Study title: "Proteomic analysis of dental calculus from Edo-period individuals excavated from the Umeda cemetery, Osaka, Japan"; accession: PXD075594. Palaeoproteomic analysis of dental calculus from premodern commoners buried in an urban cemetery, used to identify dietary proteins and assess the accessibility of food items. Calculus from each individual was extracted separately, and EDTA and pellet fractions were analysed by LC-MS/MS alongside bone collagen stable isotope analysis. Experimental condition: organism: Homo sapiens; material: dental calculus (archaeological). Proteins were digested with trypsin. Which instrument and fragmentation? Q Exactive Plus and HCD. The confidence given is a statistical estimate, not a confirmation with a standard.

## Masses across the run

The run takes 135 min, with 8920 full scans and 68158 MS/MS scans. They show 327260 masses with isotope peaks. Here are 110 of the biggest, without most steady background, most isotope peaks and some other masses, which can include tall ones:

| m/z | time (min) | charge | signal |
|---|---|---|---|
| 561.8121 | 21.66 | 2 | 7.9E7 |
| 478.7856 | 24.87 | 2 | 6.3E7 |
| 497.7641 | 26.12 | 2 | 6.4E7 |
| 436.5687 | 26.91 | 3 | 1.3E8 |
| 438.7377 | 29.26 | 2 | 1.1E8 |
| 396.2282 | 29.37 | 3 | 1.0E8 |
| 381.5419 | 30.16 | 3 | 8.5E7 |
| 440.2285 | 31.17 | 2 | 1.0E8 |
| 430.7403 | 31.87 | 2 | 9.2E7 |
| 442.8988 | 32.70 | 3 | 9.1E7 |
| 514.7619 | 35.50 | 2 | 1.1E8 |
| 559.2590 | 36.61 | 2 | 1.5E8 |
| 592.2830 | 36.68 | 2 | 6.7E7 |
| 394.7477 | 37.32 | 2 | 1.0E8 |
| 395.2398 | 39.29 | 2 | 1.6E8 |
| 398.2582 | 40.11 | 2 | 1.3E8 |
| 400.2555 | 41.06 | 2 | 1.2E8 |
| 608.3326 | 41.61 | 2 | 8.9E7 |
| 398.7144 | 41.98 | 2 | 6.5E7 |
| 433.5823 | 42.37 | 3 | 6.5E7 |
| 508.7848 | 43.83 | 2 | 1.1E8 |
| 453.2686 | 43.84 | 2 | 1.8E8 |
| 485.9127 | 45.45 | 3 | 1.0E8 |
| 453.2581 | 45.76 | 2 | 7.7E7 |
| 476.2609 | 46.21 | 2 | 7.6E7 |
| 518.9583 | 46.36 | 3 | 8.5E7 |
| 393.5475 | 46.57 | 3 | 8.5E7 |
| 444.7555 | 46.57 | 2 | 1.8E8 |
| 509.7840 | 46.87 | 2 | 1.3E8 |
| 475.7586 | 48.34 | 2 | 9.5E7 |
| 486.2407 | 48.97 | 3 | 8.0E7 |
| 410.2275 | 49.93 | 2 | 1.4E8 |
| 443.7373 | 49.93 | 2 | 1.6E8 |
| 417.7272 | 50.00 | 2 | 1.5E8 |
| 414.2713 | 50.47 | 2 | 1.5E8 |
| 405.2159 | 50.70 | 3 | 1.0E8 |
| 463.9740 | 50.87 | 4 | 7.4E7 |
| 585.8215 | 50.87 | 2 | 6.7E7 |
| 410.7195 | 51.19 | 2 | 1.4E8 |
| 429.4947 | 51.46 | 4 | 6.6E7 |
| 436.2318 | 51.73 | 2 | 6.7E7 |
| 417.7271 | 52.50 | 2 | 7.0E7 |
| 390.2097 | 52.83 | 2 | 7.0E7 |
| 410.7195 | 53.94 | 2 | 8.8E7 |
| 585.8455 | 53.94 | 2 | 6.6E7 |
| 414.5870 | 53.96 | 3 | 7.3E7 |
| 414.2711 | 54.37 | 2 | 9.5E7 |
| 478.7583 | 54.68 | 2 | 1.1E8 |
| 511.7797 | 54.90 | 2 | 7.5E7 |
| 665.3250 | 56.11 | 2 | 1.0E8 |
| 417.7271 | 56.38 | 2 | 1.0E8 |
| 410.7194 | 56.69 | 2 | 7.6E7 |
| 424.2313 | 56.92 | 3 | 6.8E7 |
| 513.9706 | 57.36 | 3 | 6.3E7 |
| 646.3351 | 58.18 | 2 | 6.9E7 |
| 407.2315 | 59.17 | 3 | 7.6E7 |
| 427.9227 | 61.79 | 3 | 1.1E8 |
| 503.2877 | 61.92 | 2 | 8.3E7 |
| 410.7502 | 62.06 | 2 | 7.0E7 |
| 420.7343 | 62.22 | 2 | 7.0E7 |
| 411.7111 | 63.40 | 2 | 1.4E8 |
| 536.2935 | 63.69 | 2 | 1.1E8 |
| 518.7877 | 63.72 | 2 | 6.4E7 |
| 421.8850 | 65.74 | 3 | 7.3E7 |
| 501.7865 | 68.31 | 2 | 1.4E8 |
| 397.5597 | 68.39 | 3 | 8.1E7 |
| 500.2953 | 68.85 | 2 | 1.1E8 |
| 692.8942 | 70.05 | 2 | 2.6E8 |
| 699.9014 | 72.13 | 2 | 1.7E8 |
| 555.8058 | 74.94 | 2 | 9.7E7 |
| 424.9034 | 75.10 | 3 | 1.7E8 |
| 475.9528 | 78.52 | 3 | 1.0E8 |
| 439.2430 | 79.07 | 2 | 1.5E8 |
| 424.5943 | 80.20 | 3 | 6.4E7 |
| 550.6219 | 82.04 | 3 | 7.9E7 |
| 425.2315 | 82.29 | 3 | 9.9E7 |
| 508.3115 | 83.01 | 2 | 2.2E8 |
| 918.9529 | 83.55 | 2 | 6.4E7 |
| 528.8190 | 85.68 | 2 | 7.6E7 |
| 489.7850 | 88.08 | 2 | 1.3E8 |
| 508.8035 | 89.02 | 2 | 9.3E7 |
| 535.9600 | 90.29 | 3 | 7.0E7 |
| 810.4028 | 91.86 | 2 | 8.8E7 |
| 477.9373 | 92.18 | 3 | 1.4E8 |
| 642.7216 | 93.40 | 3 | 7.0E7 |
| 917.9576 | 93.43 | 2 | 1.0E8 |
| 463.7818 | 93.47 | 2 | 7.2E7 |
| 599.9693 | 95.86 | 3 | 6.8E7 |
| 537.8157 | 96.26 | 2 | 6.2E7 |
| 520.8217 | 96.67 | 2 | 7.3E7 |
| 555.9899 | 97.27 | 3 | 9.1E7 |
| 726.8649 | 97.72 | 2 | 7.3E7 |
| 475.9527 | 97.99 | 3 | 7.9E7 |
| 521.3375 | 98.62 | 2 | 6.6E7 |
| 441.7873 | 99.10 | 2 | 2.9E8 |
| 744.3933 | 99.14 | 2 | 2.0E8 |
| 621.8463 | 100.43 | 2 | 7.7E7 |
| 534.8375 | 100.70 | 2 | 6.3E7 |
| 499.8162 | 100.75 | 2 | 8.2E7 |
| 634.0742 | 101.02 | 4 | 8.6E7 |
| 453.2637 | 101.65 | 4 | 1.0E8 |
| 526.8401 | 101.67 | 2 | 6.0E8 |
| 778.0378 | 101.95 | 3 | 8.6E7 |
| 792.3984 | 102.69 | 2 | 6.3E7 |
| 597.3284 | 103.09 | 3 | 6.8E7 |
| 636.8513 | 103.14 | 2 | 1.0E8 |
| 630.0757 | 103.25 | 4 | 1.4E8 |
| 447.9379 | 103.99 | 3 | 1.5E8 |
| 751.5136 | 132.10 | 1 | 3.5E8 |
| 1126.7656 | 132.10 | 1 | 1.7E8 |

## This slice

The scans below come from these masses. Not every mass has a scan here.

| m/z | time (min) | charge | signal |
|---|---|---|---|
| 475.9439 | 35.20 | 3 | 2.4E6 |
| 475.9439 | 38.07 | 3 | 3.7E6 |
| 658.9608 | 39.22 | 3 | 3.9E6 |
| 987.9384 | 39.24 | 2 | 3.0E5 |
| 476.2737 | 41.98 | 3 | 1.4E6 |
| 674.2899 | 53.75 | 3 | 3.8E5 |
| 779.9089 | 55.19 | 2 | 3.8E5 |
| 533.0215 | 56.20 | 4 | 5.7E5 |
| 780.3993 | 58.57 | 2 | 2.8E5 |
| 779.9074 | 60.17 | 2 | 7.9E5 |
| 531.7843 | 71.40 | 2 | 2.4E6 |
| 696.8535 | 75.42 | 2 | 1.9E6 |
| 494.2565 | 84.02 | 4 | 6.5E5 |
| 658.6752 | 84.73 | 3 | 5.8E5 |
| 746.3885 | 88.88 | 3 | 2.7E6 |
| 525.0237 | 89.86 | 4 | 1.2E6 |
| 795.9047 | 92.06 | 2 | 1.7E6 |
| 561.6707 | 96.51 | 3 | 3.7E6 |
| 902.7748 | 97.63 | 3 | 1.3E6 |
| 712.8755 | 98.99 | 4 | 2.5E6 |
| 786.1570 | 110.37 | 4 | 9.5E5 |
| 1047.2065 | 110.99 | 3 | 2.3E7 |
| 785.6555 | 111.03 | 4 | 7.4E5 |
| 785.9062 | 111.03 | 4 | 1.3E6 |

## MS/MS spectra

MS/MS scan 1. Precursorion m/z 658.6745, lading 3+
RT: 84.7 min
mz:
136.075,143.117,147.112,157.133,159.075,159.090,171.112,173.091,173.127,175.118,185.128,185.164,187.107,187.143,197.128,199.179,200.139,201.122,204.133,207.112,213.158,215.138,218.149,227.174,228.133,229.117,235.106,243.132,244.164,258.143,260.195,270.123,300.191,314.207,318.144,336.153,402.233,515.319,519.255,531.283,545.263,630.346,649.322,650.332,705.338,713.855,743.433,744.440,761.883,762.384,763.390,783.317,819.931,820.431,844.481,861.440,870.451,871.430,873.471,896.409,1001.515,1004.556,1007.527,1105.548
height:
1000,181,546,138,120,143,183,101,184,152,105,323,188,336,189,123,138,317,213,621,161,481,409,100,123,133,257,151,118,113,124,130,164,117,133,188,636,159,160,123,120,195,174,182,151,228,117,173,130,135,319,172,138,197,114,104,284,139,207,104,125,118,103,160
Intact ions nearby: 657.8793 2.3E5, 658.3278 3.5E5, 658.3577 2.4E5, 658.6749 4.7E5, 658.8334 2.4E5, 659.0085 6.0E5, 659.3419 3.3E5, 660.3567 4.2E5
Sequence: AYTLVLLRHGESDWN(deam)AK [90%]
What each peak is:
136.075 → imm Y
207.112 → a_2
147.112 → y_1
218.149 → y_2
763.390 → y_13 2+
201.122 → y_2-NH3
870.451 → y_15 2+
235.106 → b_2
713.855 → y_12 2+
820.431 → y_14 2+ iso1
336.153 → b_3
519.255 → y_4
705.338 → y_12-NH3 2+
159.090 → imm W
200.139 → y_2-H2O
819.931 → y_14 2+
318.144 → b_3-H2O
314.207 → int. TLV
861.440 → y_15-H2O 2+

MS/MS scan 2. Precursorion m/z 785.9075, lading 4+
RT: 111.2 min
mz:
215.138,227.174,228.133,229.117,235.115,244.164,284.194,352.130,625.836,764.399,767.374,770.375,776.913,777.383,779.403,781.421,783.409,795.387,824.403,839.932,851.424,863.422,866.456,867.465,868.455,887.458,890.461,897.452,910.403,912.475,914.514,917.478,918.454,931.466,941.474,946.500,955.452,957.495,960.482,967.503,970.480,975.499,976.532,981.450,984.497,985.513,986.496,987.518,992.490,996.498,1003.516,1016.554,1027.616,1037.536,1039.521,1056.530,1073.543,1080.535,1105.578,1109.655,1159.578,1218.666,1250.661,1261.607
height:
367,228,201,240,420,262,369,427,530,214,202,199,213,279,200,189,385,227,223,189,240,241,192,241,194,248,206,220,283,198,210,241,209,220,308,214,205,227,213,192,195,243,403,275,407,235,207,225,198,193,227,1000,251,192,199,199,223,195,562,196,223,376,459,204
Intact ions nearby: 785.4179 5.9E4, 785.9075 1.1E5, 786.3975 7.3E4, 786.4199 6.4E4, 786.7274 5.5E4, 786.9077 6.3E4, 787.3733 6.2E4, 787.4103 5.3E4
Sequence: GILAYSEEPLVSSDIVTDPHPSIVDSGLTK at M+1 [90%]
What each peak is:
1016.554 → y_10
625.836 → y_12 2+
1250.661 → y_12
984.497 → y_19 2+
783.409 → y_15 2+
284.194 → b_3
975.499 → y_19-H2O 2+
863.422 → b_8
1073.543 → b_10
897.452 → y_17 2+
839.932 → y_16 2+

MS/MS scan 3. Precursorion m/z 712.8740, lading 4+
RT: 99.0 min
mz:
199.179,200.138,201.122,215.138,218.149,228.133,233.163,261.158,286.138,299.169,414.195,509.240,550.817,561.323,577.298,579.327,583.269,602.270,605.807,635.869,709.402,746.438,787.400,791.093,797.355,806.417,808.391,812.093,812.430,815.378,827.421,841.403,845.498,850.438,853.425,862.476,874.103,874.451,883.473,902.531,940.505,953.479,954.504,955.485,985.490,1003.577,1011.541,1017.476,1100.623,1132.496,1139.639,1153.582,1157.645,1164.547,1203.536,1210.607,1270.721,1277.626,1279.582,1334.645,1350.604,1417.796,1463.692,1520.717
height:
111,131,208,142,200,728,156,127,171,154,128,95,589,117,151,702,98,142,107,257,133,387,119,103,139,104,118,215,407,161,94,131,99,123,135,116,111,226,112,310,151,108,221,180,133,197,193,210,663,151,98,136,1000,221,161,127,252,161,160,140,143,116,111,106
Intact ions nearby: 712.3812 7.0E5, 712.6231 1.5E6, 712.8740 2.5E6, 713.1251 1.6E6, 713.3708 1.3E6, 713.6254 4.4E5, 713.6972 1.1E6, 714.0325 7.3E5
Sequence: AGVADPNR(me)PTGSFM(ox)FLGPTGVGKTELAK [25%]; else AGVAD(me)PNRPTGSFM(ox)FLGPTGVGKTELAK [5%]
The fragments leave the site open.
What each peak is, taking the likeliest candidate:
1157.645 → y_12
228.133 → b_3
579.327 → y_12 2+
1100.623 → y_11
550.817 → y_11 2+
812.430 → y_23 3+
746.438 → y_7
902.531 → y_9
635.869 → y_13 2+
1270.721 → y_13
874.451 → y_25 3+
201.122 → y_2-NH3
218.149 → y_2
1003.577 → y_10
286.138 → int. VAD
233.163 → int. FL-CO
299.169 → b_4
709.402 → y_14 2+
200.138 → a_3
414.195 → b_5
261.158 → int. FL
561.323 → y_5
1417.796 → y_14
845.498 → y_8
1139.639 → y_12-H2O

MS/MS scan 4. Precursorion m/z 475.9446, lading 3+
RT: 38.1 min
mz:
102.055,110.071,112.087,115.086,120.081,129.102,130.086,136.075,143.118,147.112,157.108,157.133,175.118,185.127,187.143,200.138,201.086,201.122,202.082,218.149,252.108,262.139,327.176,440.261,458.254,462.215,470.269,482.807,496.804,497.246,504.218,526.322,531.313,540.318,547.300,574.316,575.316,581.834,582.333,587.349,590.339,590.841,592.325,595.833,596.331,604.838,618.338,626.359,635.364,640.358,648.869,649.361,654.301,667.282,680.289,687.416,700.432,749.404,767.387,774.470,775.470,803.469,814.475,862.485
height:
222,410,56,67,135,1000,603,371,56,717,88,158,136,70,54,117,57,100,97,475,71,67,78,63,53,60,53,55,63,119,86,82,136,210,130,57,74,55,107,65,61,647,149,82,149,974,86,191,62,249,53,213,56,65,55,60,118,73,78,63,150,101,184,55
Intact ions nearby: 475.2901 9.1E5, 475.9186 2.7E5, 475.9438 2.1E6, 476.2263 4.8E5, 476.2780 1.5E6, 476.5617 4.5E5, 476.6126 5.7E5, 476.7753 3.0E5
Sequence: RPQDRILLSEAK [99%]
What each peak is:
129.102 → y_1-H2O
604.838 → b_10 2+
147.112 → y_1
130.086 → y_1-NH3
218.149 → y_2
640.358 → b_11 2+
102.055 → imm E
540.318 → b_9 2+
626.359 → y_11-H2O 2+
596.331 → b_10-NH3 2+
531.313 → b_9-H2O 2+
547.300 → y_5
497.246 → b_4
200.138 → y_2-H2O
201.122 → y_2-NH3
595.833 → b_10-H2O 2+
327.176 → b_5 2+
749.404 → b_6-NH3
496.804 → b_8 2+
440.261 → b_7 2+
635.364 → y_11 2+
201.086 → int. EA
112.087 → imm R-NH3
862.485 → b_7-NH3
470.269 → p-NH3 3+

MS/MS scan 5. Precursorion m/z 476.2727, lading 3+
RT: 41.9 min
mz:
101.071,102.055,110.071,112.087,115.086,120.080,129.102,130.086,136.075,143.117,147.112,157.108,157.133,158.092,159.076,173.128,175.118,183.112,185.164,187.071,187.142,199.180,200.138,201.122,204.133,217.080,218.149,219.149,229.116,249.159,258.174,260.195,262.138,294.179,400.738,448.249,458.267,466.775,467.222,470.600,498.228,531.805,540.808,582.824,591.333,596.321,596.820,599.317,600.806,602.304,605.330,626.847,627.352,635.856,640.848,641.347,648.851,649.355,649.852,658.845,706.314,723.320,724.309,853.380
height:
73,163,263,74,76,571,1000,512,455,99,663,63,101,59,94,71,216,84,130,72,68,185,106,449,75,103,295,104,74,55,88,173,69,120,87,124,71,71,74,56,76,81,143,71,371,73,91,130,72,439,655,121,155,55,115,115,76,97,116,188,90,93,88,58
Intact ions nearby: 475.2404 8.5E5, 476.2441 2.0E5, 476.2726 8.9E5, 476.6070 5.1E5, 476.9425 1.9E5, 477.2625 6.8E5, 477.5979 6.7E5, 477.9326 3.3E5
Relative to scan 4, the neutral mass is about 0.98 Da heavier. Shared peaks include that scan's y_1 and y_2. Shifted by that mass, divided by the ion's charge: that scan's b_4 to 498.228, b_9 2+ to 540.808, b_10 2+ to 605.330, b_11 2+ to 640.848, y_11 2+ to 635.856.
Sequence: RPQ(deam)DRILLSEAK [75%]
What each peak is:
129.102 → y_1-H2O
147.112 → y_1
605.330 → b_10 2+
130.086 → y_1-NH3
201.122 → y_2-NH3
218.149 → y_2
102.055 → imm E
627.352 → y_11-H2O 2+ iso1
540.808 → b_9 2+
626.847 → y_11-H2O 2+
641.347 → b_11 2+ iso1
640.848 → b_11 2+
200.138 → y_2-H2O
596.820 → b_10-NH3 2+
531.805 → b_9-H2O 2+
498.228 → b_4
112.087 → imm R-NH3
596.321 → b_10-H2O 2+
635.856 → y_11 2+

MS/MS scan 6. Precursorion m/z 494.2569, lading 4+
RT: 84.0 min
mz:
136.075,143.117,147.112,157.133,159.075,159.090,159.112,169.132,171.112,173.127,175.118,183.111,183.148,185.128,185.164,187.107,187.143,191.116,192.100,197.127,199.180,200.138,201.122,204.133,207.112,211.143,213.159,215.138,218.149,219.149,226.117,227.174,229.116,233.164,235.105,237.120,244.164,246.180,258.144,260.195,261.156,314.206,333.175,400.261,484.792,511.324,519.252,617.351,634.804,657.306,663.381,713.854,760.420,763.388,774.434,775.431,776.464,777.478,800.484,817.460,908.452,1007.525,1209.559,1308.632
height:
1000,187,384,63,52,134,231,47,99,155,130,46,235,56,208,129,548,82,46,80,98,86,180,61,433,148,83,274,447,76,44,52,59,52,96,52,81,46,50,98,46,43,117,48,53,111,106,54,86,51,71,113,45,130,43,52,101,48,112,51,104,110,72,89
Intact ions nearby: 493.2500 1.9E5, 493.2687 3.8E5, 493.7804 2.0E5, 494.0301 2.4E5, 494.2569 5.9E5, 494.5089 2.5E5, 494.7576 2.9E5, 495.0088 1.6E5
The same neutral mass as scan 1, at another charge. The peaks in common include scan 1's b_2, y_1, y_2, y_4, y_12 2+ and y_13 2+.
Sequence: AYTLVLLRHGESDWN(deam)AK [99%]
What each peak is:
136.075 → imm Y
218.149 → y_2
207.112 → a_2
147.112 → y_1
201.122 → y_2-NH3
159.090 → imm W
763.388 → y_13 2+
333.175 → y_3
713.854 → y_12 2+
519.252 → y_4
235.105 → b_2
200.138 → y_2-H2O
219.149 → y_2 iso1
657.306 → y_11 2+
314.206 → int. TLV

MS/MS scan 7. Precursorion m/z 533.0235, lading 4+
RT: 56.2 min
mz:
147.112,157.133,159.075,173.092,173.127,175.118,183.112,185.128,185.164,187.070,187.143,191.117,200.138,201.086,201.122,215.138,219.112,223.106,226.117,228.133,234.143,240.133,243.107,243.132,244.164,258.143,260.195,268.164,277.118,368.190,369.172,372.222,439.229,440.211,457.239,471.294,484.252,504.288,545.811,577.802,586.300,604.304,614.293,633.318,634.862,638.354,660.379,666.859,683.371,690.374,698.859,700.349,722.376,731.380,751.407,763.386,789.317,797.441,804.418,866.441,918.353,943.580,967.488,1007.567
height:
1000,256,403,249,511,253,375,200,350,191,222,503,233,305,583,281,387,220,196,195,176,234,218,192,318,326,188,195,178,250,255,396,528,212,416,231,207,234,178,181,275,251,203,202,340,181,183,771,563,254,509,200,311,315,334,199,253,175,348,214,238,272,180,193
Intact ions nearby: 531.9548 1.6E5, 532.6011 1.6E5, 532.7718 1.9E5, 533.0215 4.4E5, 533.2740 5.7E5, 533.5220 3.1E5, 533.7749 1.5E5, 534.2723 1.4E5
Sequence: QVSAAFEGGQM(ox)PIHM(ox)RLPK [99%]
What each peak is:
147.112 → y_1
666.859 → y_12-CH4SO 2+
439.229 → b_5-H2O
698.859 → y_12 2+
457.239 → b_5
258.143 → int. VSA
244.164 → y_2
731.380 → y_13-CH4SO 2+
586.300 → b_6-H2O
943.580 → y_8-CH4SO
369.172 → b_4-NH3
604.304 → b_6
368.190 → b_4-H2O
240.133 → int. VSA-H2O
504.288 → y_8 2+
200.138 → a_2
243.107 → int. GGQ
440.211 → b_5-NH3
633.318 → y_10-NH3 2+
763.386 → y_13 2+
228.133 → b_2
1007.567 → y_8
660.379 → y_5
577.802 → y_9 2+
545.811 → y_9-CH4SO 2+
797.441 → y_6

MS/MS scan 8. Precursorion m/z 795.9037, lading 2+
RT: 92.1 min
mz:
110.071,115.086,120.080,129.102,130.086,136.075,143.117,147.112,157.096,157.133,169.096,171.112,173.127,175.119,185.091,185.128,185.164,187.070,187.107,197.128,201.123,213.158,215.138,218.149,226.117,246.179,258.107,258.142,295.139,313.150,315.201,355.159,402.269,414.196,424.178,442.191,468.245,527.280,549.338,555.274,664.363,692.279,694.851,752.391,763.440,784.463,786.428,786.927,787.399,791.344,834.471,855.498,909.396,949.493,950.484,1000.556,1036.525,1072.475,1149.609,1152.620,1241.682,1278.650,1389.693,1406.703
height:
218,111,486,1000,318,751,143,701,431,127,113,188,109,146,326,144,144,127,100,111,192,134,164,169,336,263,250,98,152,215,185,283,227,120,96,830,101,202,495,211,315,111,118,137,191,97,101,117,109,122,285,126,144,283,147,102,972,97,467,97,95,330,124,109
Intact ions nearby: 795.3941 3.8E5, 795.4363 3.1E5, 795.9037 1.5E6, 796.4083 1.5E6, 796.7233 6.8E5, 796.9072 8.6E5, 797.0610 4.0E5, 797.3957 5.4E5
Sequence: SPQEISDAVDFGVVK [99%]
What each peak is:
129.102 → y_1-H2O
1036.525 → y_10
442.191 → b_4
147.112 → y_1
549.338 → y_5
120.080 → imm F
1149.609 → y_11
157.096 → a_2
226.117 → int. PQ
1278.650 → y_12
185.091 → b_2
130.086 → y_1-NH3
664.363 → y_6
834.471 → y_8
355.159 → int. PQE
949.493 → y_9
246.179 → y_2
258.107 → int. QE
402.269 → y_4
313.150 → b_3
555.274 → b_5
527.280 → a_5
201.123 → int. IS
171.112 → int. AV
295.139 → b_3-H2O
143.117 → int. AV-CO
752.391 → y_14 2+
187.070 → int. DA
1389.693 → y_13-NH3
414.196 → a_4
694.851 → y_13-H2O 2+
1406.703 → y_13
173.127 → int. IS-CO
468.245 → int. PQEI
424.178 → b_4-H2O

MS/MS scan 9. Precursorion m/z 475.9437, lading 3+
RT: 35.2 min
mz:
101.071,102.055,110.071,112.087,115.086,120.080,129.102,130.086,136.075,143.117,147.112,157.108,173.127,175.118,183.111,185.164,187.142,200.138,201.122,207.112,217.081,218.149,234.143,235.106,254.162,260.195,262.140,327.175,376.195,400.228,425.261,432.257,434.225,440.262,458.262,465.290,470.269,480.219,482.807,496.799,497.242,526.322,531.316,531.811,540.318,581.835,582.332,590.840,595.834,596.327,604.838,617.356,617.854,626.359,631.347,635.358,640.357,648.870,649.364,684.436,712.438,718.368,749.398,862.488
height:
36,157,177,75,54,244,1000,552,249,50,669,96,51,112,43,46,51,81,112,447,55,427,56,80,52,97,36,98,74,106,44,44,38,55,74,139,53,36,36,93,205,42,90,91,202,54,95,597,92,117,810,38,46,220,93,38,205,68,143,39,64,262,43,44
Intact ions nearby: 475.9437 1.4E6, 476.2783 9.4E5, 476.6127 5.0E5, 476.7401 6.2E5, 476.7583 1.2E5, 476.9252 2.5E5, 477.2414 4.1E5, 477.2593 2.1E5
The same precursor as scan 4, but 3 min earlier. The peaks in common include that scan's b_7 2+, b_8 2+, b_9 2+, b_10 2+, b_11 2+, y_1, y_2 and y_11 2+.
Sequence: RPQDRILLSEAK [99%]
What each peak is:
129.102 → y_1-H2O
604.838 → b_10 2+
147.112 → y_1
130.086 → y_1-NH3
218.149 → y_2
626.359 → y_11-H2O 2+
497.242 → b_4
640.357 → b_11 2+
540.318 → b_9 2+
102.055 → imm E
465.290 → y_8 2+
596.327 → b_10-NH3 2+
201.122 → y_2-NH3
327.175 → b_5 2+
496.799 → b_8 2+
631.347 → b_11-H2O 2+
595.834 → b_10-H2O 2+
531.811 → b_9-NH3 2+
531.316 → b_9-H2O 2+
200.138 → y_2-H2O
112.087 → imm R-NH3
440.262 → b_7 2+
217.081 → int. SE
470.269 → p-NH3 3+
254.162 → b_2
862.488 → b_7-NH3
749.398 → b_6-NH3
434.225 → y_4
635.358 → y_11 2+
480.219 → b_4-NH3
101.071 → imm Q

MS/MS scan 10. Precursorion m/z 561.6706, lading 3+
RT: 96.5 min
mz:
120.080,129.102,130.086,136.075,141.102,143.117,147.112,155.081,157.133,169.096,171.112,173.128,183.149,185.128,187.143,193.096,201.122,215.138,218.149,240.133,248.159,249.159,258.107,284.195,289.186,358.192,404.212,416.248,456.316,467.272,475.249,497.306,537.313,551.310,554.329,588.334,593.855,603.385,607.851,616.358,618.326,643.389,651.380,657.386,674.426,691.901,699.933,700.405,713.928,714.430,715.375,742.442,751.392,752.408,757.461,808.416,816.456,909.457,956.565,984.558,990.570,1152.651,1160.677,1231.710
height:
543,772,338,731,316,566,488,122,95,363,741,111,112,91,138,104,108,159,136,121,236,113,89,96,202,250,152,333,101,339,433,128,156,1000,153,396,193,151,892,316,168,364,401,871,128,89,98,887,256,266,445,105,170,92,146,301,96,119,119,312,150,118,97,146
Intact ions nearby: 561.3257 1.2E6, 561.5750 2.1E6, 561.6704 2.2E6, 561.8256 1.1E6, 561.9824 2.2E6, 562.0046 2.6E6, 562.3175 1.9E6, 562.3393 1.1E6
Sequence: AVIPAAGLGTRFLPATK [99%]
What each peak is:
607.851 → y_12-NH3 2+
700.405 → y_14 2+
129.102 → y_1-H2O
171.112 → b_2
143.117 → a_2
120.080 → imm F
147.112 → y_1
467.272 → y_14 3+
130.086 → y_1-NH3
416.248 → y_4
616.358 → y_12 2+
248.159 → y_2
990.570 → y_9
1231.710 → y_12
240.133 → int. PAA
1160.677 → y_11
284.195 → b_3

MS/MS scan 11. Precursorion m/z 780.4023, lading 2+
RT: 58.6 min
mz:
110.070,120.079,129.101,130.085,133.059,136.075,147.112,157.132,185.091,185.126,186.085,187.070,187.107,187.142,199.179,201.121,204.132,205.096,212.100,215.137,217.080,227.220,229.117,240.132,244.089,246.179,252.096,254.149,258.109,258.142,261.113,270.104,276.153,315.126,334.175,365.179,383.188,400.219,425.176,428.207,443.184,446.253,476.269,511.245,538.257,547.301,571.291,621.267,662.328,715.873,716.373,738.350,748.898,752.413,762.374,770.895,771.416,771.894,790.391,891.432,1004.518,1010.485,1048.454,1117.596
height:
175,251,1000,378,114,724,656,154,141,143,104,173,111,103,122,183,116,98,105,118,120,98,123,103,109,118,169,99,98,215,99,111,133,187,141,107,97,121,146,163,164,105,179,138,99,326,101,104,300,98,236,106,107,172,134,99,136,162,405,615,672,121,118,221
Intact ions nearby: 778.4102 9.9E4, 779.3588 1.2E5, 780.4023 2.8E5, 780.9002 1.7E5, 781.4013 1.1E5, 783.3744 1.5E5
Sequence: GAQ(deam)GGAILTGADATVEK [90%]
What each peak is:
129.101 → y_1-H2O
1004.518 → y_10
147.112 → y_1
891.432 → y_9
790.391 → y_8
130.085 → y_1-NH3
547.301 → y_5
662.328 → y_6
716.373 → y_15 2+
1117.596 → y_11
258.142 → y_2-H2O
315.126 → b_4
201.121 → int. TV
476.269 → y_4
187.070 → int. Q(deam)G
443.184 → b_6
771.894 → p-NH3 2+
157.132 → int. AI-CO
425.176 → b_6-H2O
185.126 → int. AI
276.153 → y_2
229.117 → int. VE
215.137 → int. LT
244.089 → int. Q(deam)GG
186.085 → int. GGA
187.142 → int. LT-CO
538.257 → b_7-H2O
258.109 → b_3

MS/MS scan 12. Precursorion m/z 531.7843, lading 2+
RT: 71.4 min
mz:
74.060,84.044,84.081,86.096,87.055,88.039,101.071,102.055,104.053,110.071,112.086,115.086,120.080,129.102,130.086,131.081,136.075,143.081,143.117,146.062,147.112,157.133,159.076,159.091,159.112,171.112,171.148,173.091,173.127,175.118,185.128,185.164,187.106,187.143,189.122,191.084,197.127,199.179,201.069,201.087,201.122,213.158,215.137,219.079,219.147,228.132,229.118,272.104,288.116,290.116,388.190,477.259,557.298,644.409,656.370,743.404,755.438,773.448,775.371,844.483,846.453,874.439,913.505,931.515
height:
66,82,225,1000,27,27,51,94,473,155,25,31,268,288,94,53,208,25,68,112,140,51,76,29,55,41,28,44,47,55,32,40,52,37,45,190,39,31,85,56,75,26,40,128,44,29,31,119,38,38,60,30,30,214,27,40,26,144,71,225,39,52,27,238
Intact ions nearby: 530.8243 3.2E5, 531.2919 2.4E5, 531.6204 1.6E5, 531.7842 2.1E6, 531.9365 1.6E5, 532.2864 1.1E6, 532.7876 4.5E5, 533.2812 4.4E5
Sequence: MSAELSRVIG [99%]
What each peak is:
86.096 → imm L/I
104.053 → imm M
931.515 → y_9
844.483 → y_8
644.409 → y_6
191.084 → a_2
773.448 → y_7
219.079 → b_2
272.104 → b_3-H2O
102.055 → imm E
201.069 → b_2-H2O
84.044 → imm E-H2O
159.076 → int. SA
201.122 → int. LS
775.371 → b_7
388.190 → b_7 2+
201.087 → int. AE
131.081 → int. SA-CO
874.439 → b_8
173.127 → int. LS-CO
189.122 → y_2
173.091 → int. AE-CO
171.112 → y_2-H2O
185.164 → int. VI-CO
288.116 → int. SAE
290.116 → b_3
913.505 → y_9-H2O
213.158 → int. VI
755.438 → y_7-H2O
112.086 → imm R-NH3

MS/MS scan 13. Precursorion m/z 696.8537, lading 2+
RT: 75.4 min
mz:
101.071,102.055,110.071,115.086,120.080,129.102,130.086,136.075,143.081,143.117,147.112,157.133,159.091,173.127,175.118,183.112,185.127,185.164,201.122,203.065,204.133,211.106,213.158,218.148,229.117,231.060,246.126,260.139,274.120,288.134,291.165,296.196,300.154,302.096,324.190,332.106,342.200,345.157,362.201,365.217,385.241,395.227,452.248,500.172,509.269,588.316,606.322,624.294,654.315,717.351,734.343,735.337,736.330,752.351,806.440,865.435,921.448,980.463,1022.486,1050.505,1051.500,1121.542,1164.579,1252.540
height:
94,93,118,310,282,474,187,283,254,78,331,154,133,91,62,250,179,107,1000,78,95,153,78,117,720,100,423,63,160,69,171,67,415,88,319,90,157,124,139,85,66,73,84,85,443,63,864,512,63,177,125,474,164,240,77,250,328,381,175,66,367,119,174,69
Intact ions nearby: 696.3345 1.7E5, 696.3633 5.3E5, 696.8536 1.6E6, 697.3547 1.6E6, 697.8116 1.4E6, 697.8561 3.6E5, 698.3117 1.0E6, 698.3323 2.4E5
Sequence: EVLADIQDGSFAK [99%]
What each peak is:
201.122 → a_2
229.117 → b_2
624.294 → y_6
129.102 → y_1-H2O
509.269 → y_5
300.154 → int. LAD
980.463 → y_9
1051.500 → y_10
147.112 → y_1
324.190 → b_3-H2O
120.080 → imm F
865.435 → y_8
752.351 → y_7
130.086 → y_1-NH3
185.127 → int. LA
1164.579 → y_11
342.200 → b_3
157.133 → int. LA-CO
211.106 → b_2-H2O
734.343 → y_7-H2O
218.148 → y_2
185.164 → int. VL-CO
101.071 → imm Q
102.055 → a_1
365.217 → y_3
452.248 → y_4
213.158 → int. VL
395.227 → b_4-H2O
Apparently also in the isolation window: AADDTWEPFASGK (2+), giving b_2 143.081, y_2 204.133, y_3 291.165, y_4 362.201, y_6 606.322, y_9 1022.486, y_11 1252.540

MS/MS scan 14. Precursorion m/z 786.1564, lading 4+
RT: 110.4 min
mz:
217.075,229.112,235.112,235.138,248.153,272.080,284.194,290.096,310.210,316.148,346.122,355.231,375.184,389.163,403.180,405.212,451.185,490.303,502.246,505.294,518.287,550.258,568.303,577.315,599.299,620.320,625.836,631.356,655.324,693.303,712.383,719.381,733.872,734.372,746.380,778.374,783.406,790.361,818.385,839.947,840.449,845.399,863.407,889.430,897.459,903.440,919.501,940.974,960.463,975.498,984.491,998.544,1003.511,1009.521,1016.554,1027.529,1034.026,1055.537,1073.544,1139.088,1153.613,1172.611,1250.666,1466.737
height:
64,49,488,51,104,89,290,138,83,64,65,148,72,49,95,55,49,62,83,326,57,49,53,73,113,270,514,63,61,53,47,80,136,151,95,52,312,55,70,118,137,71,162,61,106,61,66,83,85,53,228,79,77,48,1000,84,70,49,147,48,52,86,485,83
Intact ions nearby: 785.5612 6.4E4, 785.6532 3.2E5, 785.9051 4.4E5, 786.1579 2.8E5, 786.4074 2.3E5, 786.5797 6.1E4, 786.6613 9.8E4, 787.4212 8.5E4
Sequence: GILAYSEEPLVSSDIVTDPHPSIVDSGLTK at M+2 [99%]
What each peak is:
1016.554 → y_10
625.836 → y_12 2+
1250.666 → y_12
505.294 → y_5
783.406 → y_15 2+
284.194 → b_3
620.320 → y_6
984.491 → y_19 2+
863.407 → b_8
734.372 → b_7
355.231 → b_4
1073.544 → b_10
290.096 → int. SSD
840.449 → y_16 2+ iso1
733.872 → y_14 2+
839.947 → y_16 2+
599.299 → int. PLVSSD
897.459 → y_17 2+
403.180 → int. SSDI
1172.611 → b_11
960.463 → b_9
310.210 → int. PLV
1466.737 → y_14
940.974 → y_18 2+
719.381 → y_7
998.544 → y_10-H2O
577.315 → y_11 2+
845.399 → b_8-H2O
1034.026 → y_20 2+
919.501 → y_9
346.122 → int. SEE
316.148 → int. SDI
631.356 → int. PHPSIV
568.303 → y_11-H2O 2+
1153.613 → y_11
1055.537 → b_10-H2O
389.163 → int. VSSD
1139.088 → y_22 2+

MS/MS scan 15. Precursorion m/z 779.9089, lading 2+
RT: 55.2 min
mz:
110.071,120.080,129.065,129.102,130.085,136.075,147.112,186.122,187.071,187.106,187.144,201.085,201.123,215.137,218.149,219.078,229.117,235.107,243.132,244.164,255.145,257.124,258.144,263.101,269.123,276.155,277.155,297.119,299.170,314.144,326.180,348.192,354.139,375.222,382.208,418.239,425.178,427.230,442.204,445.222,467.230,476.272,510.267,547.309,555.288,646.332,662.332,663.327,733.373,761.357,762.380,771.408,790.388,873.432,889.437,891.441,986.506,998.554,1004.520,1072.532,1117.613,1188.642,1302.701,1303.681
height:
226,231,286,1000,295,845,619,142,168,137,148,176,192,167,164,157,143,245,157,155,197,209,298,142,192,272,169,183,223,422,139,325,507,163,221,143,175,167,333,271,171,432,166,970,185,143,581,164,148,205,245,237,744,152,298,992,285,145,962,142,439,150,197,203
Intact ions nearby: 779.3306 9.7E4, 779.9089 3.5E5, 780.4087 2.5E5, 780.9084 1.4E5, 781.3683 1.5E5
Relative to scan 11, this peptide measures about 0.99 Da lighter. The peaks in common include that scan's y_2, y_4, y_5, y_6, y_8, y_9, y_10 and y_11. Shifted by that mass: that scan's b_3 to 257.124, b_4 to 314.144, b_6 to 442.204.
Sequence: GAQGGAILTGADATVEK [99%]
What each peak is:
129.102 → y_1-H2O
891.441 → y_9
547.309 → y_5
1004.520 → y_10
790.388 → y_8
147.112 → y_1
662.332 → y_6
354.139 → b_5-NH3
1117.613 → y_11
476.272 → y_4
314.144 → b_4
442.204 → b_6
258.144 → y_2-H2O
130.085 → y_1-NH3
129.065 → b_2
986.506 → y_10-H2O
276.155 → y_2
299.170 → int. GGAI
257.124 → b_3
1302.701 → y_14
201.123 → int. TV
555.288 → b_7
297.119 → b_4-NH3
425.178 → b_6-NH3
187.071 → int. AD
215.137 → int. LT
375.222 → y_3
873.432 → y_9-H2O
1188.642 → y_12
733.373 → y_7
187.144 → int. LT-CO
229.117 → int. VE

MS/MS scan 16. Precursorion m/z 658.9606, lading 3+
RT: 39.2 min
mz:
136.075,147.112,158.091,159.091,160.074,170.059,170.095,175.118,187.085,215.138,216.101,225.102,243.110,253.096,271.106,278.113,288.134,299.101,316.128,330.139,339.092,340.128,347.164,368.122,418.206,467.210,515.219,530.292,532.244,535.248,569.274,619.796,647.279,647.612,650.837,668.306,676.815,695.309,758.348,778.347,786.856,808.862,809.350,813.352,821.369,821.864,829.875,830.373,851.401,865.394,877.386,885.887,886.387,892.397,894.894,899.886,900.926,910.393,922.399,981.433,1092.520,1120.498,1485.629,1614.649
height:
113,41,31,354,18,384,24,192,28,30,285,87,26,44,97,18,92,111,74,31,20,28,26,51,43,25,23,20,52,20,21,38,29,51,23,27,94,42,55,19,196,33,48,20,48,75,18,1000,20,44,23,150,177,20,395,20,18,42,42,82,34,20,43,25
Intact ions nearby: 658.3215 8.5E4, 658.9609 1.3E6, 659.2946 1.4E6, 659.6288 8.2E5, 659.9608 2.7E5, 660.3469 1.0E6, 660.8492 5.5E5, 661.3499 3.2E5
Sequence: WESGYNTRATNYNAGDR [99%]
What each peak is:
830.373 → y_15 2+
894.894 → y_16 2+
159.091 → imm W
786.856 → y_14 2+
175.118 → y_1
886.387 → y_16-NH3 2+
885.887 → y_16-H2O 2+
136.075 → imm Y
676.815 → y_12 2+
288.134 → a_2
981.433 → y_9
821.864 → y_15-NH3 2+
316.128 → b_2
758.348 → y_13 2+
532.244 → y_5
821.369 → y_15-H2O 2+
809.350 → y_7
418.206 → y_4
695.309 → y_6
910.393 → y_8
619.796 → y_11 2+
158.091 → y_1-NH3
330.139 → y_3-NH3
668.306 → y_12-NH3 2+
243.110 → int. NAG
347.164 → y_3
515.219 → y_5-NH3
569.274 → y_10 2+
1120.498 → y_10-NH3
778.347 → y_14-NH3 2+
278.113 → int. YN

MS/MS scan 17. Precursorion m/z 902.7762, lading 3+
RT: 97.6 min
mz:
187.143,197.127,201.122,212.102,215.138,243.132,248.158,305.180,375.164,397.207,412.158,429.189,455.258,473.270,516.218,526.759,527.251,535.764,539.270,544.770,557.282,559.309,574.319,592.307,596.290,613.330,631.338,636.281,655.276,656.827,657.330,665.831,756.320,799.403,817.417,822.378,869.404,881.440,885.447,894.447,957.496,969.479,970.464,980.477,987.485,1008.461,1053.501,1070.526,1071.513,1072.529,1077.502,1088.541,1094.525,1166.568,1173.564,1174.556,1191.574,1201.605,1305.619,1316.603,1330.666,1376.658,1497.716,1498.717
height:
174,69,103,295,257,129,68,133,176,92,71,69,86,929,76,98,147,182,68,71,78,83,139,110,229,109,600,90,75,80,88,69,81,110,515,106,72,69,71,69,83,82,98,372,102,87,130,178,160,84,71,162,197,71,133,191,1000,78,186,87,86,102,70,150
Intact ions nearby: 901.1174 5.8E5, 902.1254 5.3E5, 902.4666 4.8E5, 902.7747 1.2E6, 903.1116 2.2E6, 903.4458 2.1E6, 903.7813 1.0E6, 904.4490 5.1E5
Sequence: QGGWKDTTLTLEANPNYWGTPAGTK [99%]
What each peak is:
1191.574 → y_11
473.270 → y_5
631.338 → y_7
817.417 → y_8
980.477 → y_9
212.102 → int. NP
215.138 → int. TL
596.290 → y_11 2+
1094.525 → y_10
1174.556 → y_11-NH3
1305.619 → y_12
535.764 → b_10-H2O 2+
1070.526 → b_10-H2O
375.164 → int. PNY
187.143 → int. TL-CO
1088.541 → b_10
1071.513 → b_10-NH3
1498.717 → b_14-NH3
574.319 → y_6
1173.564 → y_11-H2O
305.180 → y_3
243.132 → int. LE
799.403 → y_8-H2O
592.307 → b_11-H2O 2+
613.330 → y_7-H2O
1376.658 → y_13
987.485 → b_9
970.464 → b_9-NH3
657.330 → b_12-H2O 2+ iso1
1330.666 → b_12
455.258 → y_5-H2O
969.479 → b_9-H2O
756.320 → b_7-NH3
656.827 → b_12-H2O 2+
1201.605 → b_11
557.282 → b_5
655.276 → b_6-NH3
412.158 → b_4-NH3
544.770 → b_10 2+
1077.502 → y_10-NH3
1497.716 → b_14-H2O
197.127 → int. TL-H2O
665.831 → b_12 2+
429.189 → b_4
248.158 → y_2
539.270 → b_5-H2O

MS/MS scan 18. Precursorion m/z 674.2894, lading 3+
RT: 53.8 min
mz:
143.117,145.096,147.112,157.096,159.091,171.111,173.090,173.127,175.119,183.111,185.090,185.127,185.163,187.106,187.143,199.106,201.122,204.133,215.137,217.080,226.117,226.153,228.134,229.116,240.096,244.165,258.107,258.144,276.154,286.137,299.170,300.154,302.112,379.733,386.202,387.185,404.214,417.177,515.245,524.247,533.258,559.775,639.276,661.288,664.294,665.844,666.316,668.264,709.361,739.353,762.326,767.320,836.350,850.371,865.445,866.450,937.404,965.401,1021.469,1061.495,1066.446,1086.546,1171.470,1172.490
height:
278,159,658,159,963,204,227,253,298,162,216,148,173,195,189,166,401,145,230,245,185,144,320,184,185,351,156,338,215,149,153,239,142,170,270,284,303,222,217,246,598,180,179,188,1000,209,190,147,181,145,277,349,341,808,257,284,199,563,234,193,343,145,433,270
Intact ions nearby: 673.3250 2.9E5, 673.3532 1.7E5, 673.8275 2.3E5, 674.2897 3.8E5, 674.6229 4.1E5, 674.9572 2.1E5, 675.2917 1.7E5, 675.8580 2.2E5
Sequence: VGETHDGASTTDWMEQEK [99%]
What each peak is:
664.294 → y_5
159.091 → imm W
850.371 → y_6
147.112 → y_1
533.258 → y_4
965.401 → y_7
1171.470 → b_12
767.320 → b_8
1066.446 → y_8
836.350 → b_9-H2O
258.144 → a_3
404.214 → y_3
387.185 → b_4
386.202 → y_3-H2O
524.247 → b_5
217.080 → int. TD
417.177 → y_6-NH3 2+
515.245 → y_4-H2O
276.154 → y_2
937.404 → b_10-H2O
240.096 → int. EQ-H2O
639.276 → b_6
157.096 → b_2
258.107 → int. EQ
286.137 → b_3
302.112 → int. DW

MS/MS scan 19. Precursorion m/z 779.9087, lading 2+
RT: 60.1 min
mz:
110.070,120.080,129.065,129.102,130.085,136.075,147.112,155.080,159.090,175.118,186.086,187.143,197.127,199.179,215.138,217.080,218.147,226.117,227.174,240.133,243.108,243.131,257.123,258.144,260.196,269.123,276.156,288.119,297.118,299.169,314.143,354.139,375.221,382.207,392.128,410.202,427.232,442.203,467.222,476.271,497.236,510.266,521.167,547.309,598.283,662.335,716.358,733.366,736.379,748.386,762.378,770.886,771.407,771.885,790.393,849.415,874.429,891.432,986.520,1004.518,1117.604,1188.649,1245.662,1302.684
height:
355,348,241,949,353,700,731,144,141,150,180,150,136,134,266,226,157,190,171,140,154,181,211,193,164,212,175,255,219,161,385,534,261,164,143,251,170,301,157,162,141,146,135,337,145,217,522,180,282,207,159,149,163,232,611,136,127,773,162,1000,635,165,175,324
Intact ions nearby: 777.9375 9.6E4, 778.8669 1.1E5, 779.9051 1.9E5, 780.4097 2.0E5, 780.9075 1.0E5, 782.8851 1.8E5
The same precursor as scan 15, but 5 min later. The peaks in common include scan 15's y_6, y_7, y_8, y_9, y_10, y_11, y_12 and y_14.
Sequence: GAQGGAILTGADATVEK [99%]
What each peak is:
1004.518 → y_10
129.102 → y_1-H2O
891.432 → y_9
147.112 → y_1
1117.604 → y_11
790.393 → y_8
354.139 → b_5-NH3
716.358 → y_7-NH3
314.143 → b_4
130.085 → y_1-NH3
547.309 → y_5
1302.684 → y_14
442.203 → b_6
215.138 → int. LT
375.221 → y_3
288.119 → int. DAT
129.065 → b_2
297.118 → b_4-NH3
662.335 → y_6
257.123 → b_3
258.144 → y_2-H2O
186.086 → int. QG
733.366 → y_7
276.156 → y_2
1245.662 → y_13
227.174 → int. IL
1188.649 → y_12
771.407 → p-NH3 2+
476.271 → y_4
986.520 → y_10-H2O
299.169 → int. GGAI
243.108 → int. QGG
187.143 → int. LT-CO
770.886 → p-H2O 2+
197.127 → int. LT-H2O
199.179 → int. IL-CO
874.429 → y_9-NH3

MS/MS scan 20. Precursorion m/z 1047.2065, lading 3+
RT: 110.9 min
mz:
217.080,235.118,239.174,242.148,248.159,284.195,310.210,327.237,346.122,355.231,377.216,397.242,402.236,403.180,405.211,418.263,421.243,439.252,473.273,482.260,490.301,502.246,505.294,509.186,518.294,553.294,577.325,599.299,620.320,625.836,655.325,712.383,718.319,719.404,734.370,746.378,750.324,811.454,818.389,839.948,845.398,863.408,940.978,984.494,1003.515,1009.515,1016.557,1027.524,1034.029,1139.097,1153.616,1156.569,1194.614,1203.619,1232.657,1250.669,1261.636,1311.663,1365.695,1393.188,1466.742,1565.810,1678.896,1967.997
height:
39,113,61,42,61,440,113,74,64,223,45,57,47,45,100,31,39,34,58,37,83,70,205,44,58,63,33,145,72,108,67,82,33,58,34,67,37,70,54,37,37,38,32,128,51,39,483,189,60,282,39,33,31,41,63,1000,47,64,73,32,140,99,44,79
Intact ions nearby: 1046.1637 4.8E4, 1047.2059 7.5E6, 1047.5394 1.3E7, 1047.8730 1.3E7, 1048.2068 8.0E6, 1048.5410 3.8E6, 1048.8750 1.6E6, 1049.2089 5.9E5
Sequence: GILAYSEEPLVSSDIVTDPHPSIVDSGLTK [99%]
What each peak is:
1250.669 → y_12
1016.557 → y_10
284.195 → b_3
1139.097 → y_22 2+
355.231 → b_4
505.294 → y_5
599.299 → int. PLVSSD
1466.742 → y_14
984.494 → y_19 2+
235.118 → int. PH
310.210 → int. PLV
625.836 → y_12 2+
1565.810 → y_15
490.301 → a_5
1967.997 → y_19
327.237 → a_4
1365.695 → y_13
620.320 → y_6
1311.663 → y_25 2+
346.122 → int. SEE
1232.657 → y_12-H2O
248.159 → y_2
1034.029 → y_20 2+
518.294 → b_5
397.242 → int. PLVS
403.180 → int. SSDI
509.186 → int. YSEE
1678.896 → y_16
1203.619 → y_23 2+
1153.616 → y_11
217.080 → int. SE
863.408 → b_8
845.398 → b_8-H2O
839.948 → y_16 2+
734.370 → b_7
439.252 → int. EPLV
940.978 → y_18 2+
1393.188 → y_26 2+
1194.614 → y_23-H2O 2+
418.263 → y_4

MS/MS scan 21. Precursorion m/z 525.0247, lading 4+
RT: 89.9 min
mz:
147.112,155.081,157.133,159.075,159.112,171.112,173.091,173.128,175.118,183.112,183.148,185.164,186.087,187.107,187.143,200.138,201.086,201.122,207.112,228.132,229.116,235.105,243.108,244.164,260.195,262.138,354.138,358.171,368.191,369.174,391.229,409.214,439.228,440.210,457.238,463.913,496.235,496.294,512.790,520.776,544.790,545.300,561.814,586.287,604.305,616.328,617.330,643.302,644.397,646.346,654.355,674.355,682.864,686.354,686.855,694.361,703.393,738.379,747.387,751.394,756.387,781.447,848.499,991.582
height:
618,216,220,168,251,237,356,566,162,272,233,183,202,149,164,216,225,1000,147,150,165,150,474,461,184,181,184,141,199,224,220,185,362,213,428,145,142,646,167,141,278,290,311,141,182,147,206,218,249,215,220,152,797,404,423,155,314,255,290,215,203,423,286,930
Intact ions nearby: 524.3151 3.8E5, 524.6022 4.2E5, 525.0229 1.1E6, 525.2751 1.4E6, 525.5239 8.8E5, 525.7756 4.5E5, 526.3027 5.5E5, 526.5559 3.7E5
Relative to scan 7, the neutral mass is about 32.00 Da lighter. The peaks in common include scan 7's b_2, b_5, b_6, y_1 and y_2. Moved by the same mass, divided by the ion's charge: scan 7's y_9 2+ to 561.814, y_12 2+ to 682.864, y_13 2+ to 747.387.
Sequence: QVSAAFEGGQMPIHMRLPK [99%]
What each peak is:
991.582 → y_8
682.864 → y_12 2+
496.294 → y_8 2+
147.112 → y_1
243.108 → int. GGQ
244.164 → y_2
457.238 → b_5
781.447 → y_6
439.228 → b_5-H2O
561.814 → y_9 2+
747.387 → y_13 2+
738.379 → y_13-H2O 2+
159.112 → int. VS-CO
369.174 → b_4-NH3
654.355 → y_11 2+
391.229 → y_6 2+
200.138 → a_2
440.210 → b_5-NH3
617.330 → y_10-NH3 2+
186.087 → int. GQ
368.191 → b_4-H2O
604.305 → b_6
159.075 → int. SA
674.355 → y_12-NH3 2+
228.132 → b_2
187.107 → int. VS

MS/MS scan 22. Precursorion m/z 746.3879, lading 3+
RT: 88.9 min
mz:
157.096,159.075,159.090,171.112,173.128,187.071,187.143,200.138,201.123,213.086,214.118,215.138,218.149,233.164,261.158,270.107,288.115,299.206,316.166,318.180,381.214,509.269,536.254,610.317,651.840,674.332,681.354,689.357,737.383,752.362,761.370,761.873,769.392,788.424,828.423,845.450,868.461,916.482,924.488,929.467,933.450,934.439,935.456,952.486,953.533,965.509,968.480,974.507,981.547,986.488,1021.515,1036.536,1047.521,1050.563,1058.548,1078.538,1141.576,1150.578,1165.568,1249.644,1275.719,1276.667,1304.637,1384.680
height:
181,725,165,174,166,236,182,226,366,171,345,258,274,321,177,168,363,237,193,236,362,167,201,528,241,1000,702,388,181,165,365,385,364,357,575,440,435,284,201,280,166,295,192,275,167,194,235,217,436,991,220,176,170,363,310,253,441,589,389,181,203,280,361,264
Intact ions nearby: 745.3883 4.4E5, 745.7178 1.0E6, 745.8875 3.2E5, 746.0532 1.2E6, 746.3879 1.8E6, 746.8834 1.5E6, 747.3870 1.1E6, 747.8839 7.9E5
Sequence: TGETLLVHGGAGGVGTFATQYAK at M+2 [99%]
What each peak is:
986.488 → y_9
159.075 → b_2
681.354 → y_6
1150.578 → b_13
828.423 → y_7
610.317 → y_5
761.873 → y_16 2+ iso1
201.123 → y_2-NH3
761.370 → y_16 2+
288.115 → b_3
381.214 → y_3
214.118 → int. GGV
1058.548 → y_22-H2O 2+
929.467 → y_8
218.149 → y_2
1384.680 → y_15
215.138 → int. TL
187.071 → int. GE
968.480 → y_9-H2O
200.138 → y_2-H2O
974.507 → y_20 2+
965.509 → b_10
187.143 → int. TL-CO
157.096 → int. GV
1249.644 → b_14
1036.536 → b_11
270.107 → b_3-H2O
509.269 → y_4
752.362 → y_16-H2O 2+

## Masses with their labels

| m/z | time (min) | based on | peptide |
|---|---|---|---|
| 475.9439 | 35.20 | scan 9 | RPQDRILLSEAK |
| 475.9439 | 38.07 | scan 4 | RPQDRILLSEAK |
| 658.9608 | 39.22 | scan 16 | WESGYNTRATNYNAGDR |
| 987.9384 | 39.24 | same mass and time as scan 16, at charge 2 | WESGYNTRATNYNAGDR |
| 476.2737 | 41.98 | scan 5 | RPQ(deam)DRILLSEAK (uncertain) |
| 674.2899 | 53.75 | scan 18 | VGETHDGASTTDWMEQEK |
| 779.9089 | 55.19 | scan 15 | GAQGGAILTGADATVEK |
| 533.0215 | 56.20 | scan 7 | QVSAAFEGGQM(ox)PIHM(ox)RLPK |
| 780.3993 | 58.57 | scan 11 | GAQ(deam)GGAILTGADATVEK |
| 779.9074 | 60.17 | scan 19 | GAQGGAILTGADATVEK |
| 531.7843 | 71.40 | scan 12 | MSAELSRVIG |
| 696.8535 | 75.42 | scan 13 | EVLADIQDGSFAK |
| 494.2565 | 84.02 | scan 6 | AYTLVLLRHGESDWN(deam)AK |
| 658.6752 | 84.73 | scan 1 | AYTLVLLRHGESDWN(deam)AK |
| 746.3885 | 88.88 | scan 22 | TGETLLVHGGAGGVGTFATQYAK at M+2 |
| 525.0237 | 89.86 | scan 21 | QVSAAFEGGQMPIHMRLPK |
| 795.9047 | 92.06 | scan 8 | SPQEISDAVDFGVVK |
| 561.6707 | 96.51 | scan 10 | AVIPAAGLGTRFLPATK |
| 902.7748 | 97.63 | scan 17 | QGGWKDTTLTLEANPNYWGTPAGTK |
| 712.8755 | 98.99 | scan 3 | AGVADPNR(me)PTGSFM(ox)FLGPTGVGKTELAK (only a guess) |
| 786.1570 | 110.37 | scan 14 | GILAYSEEPLVSSDIVTDPHPSIVDSGLTK at M+2 |
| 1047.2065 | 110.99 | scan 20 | GILAYSEEPLVSSDIVTDPHPSIVDSGLTK |
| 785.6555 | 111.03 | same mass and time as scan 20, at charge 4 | GILAYSEEPLVSSDIVTDPHPSIVDSGLTK |
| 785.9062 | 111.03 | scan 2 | GILAYSEEPLVSSDIVTDPHPSIVDSGLTK at M+1 |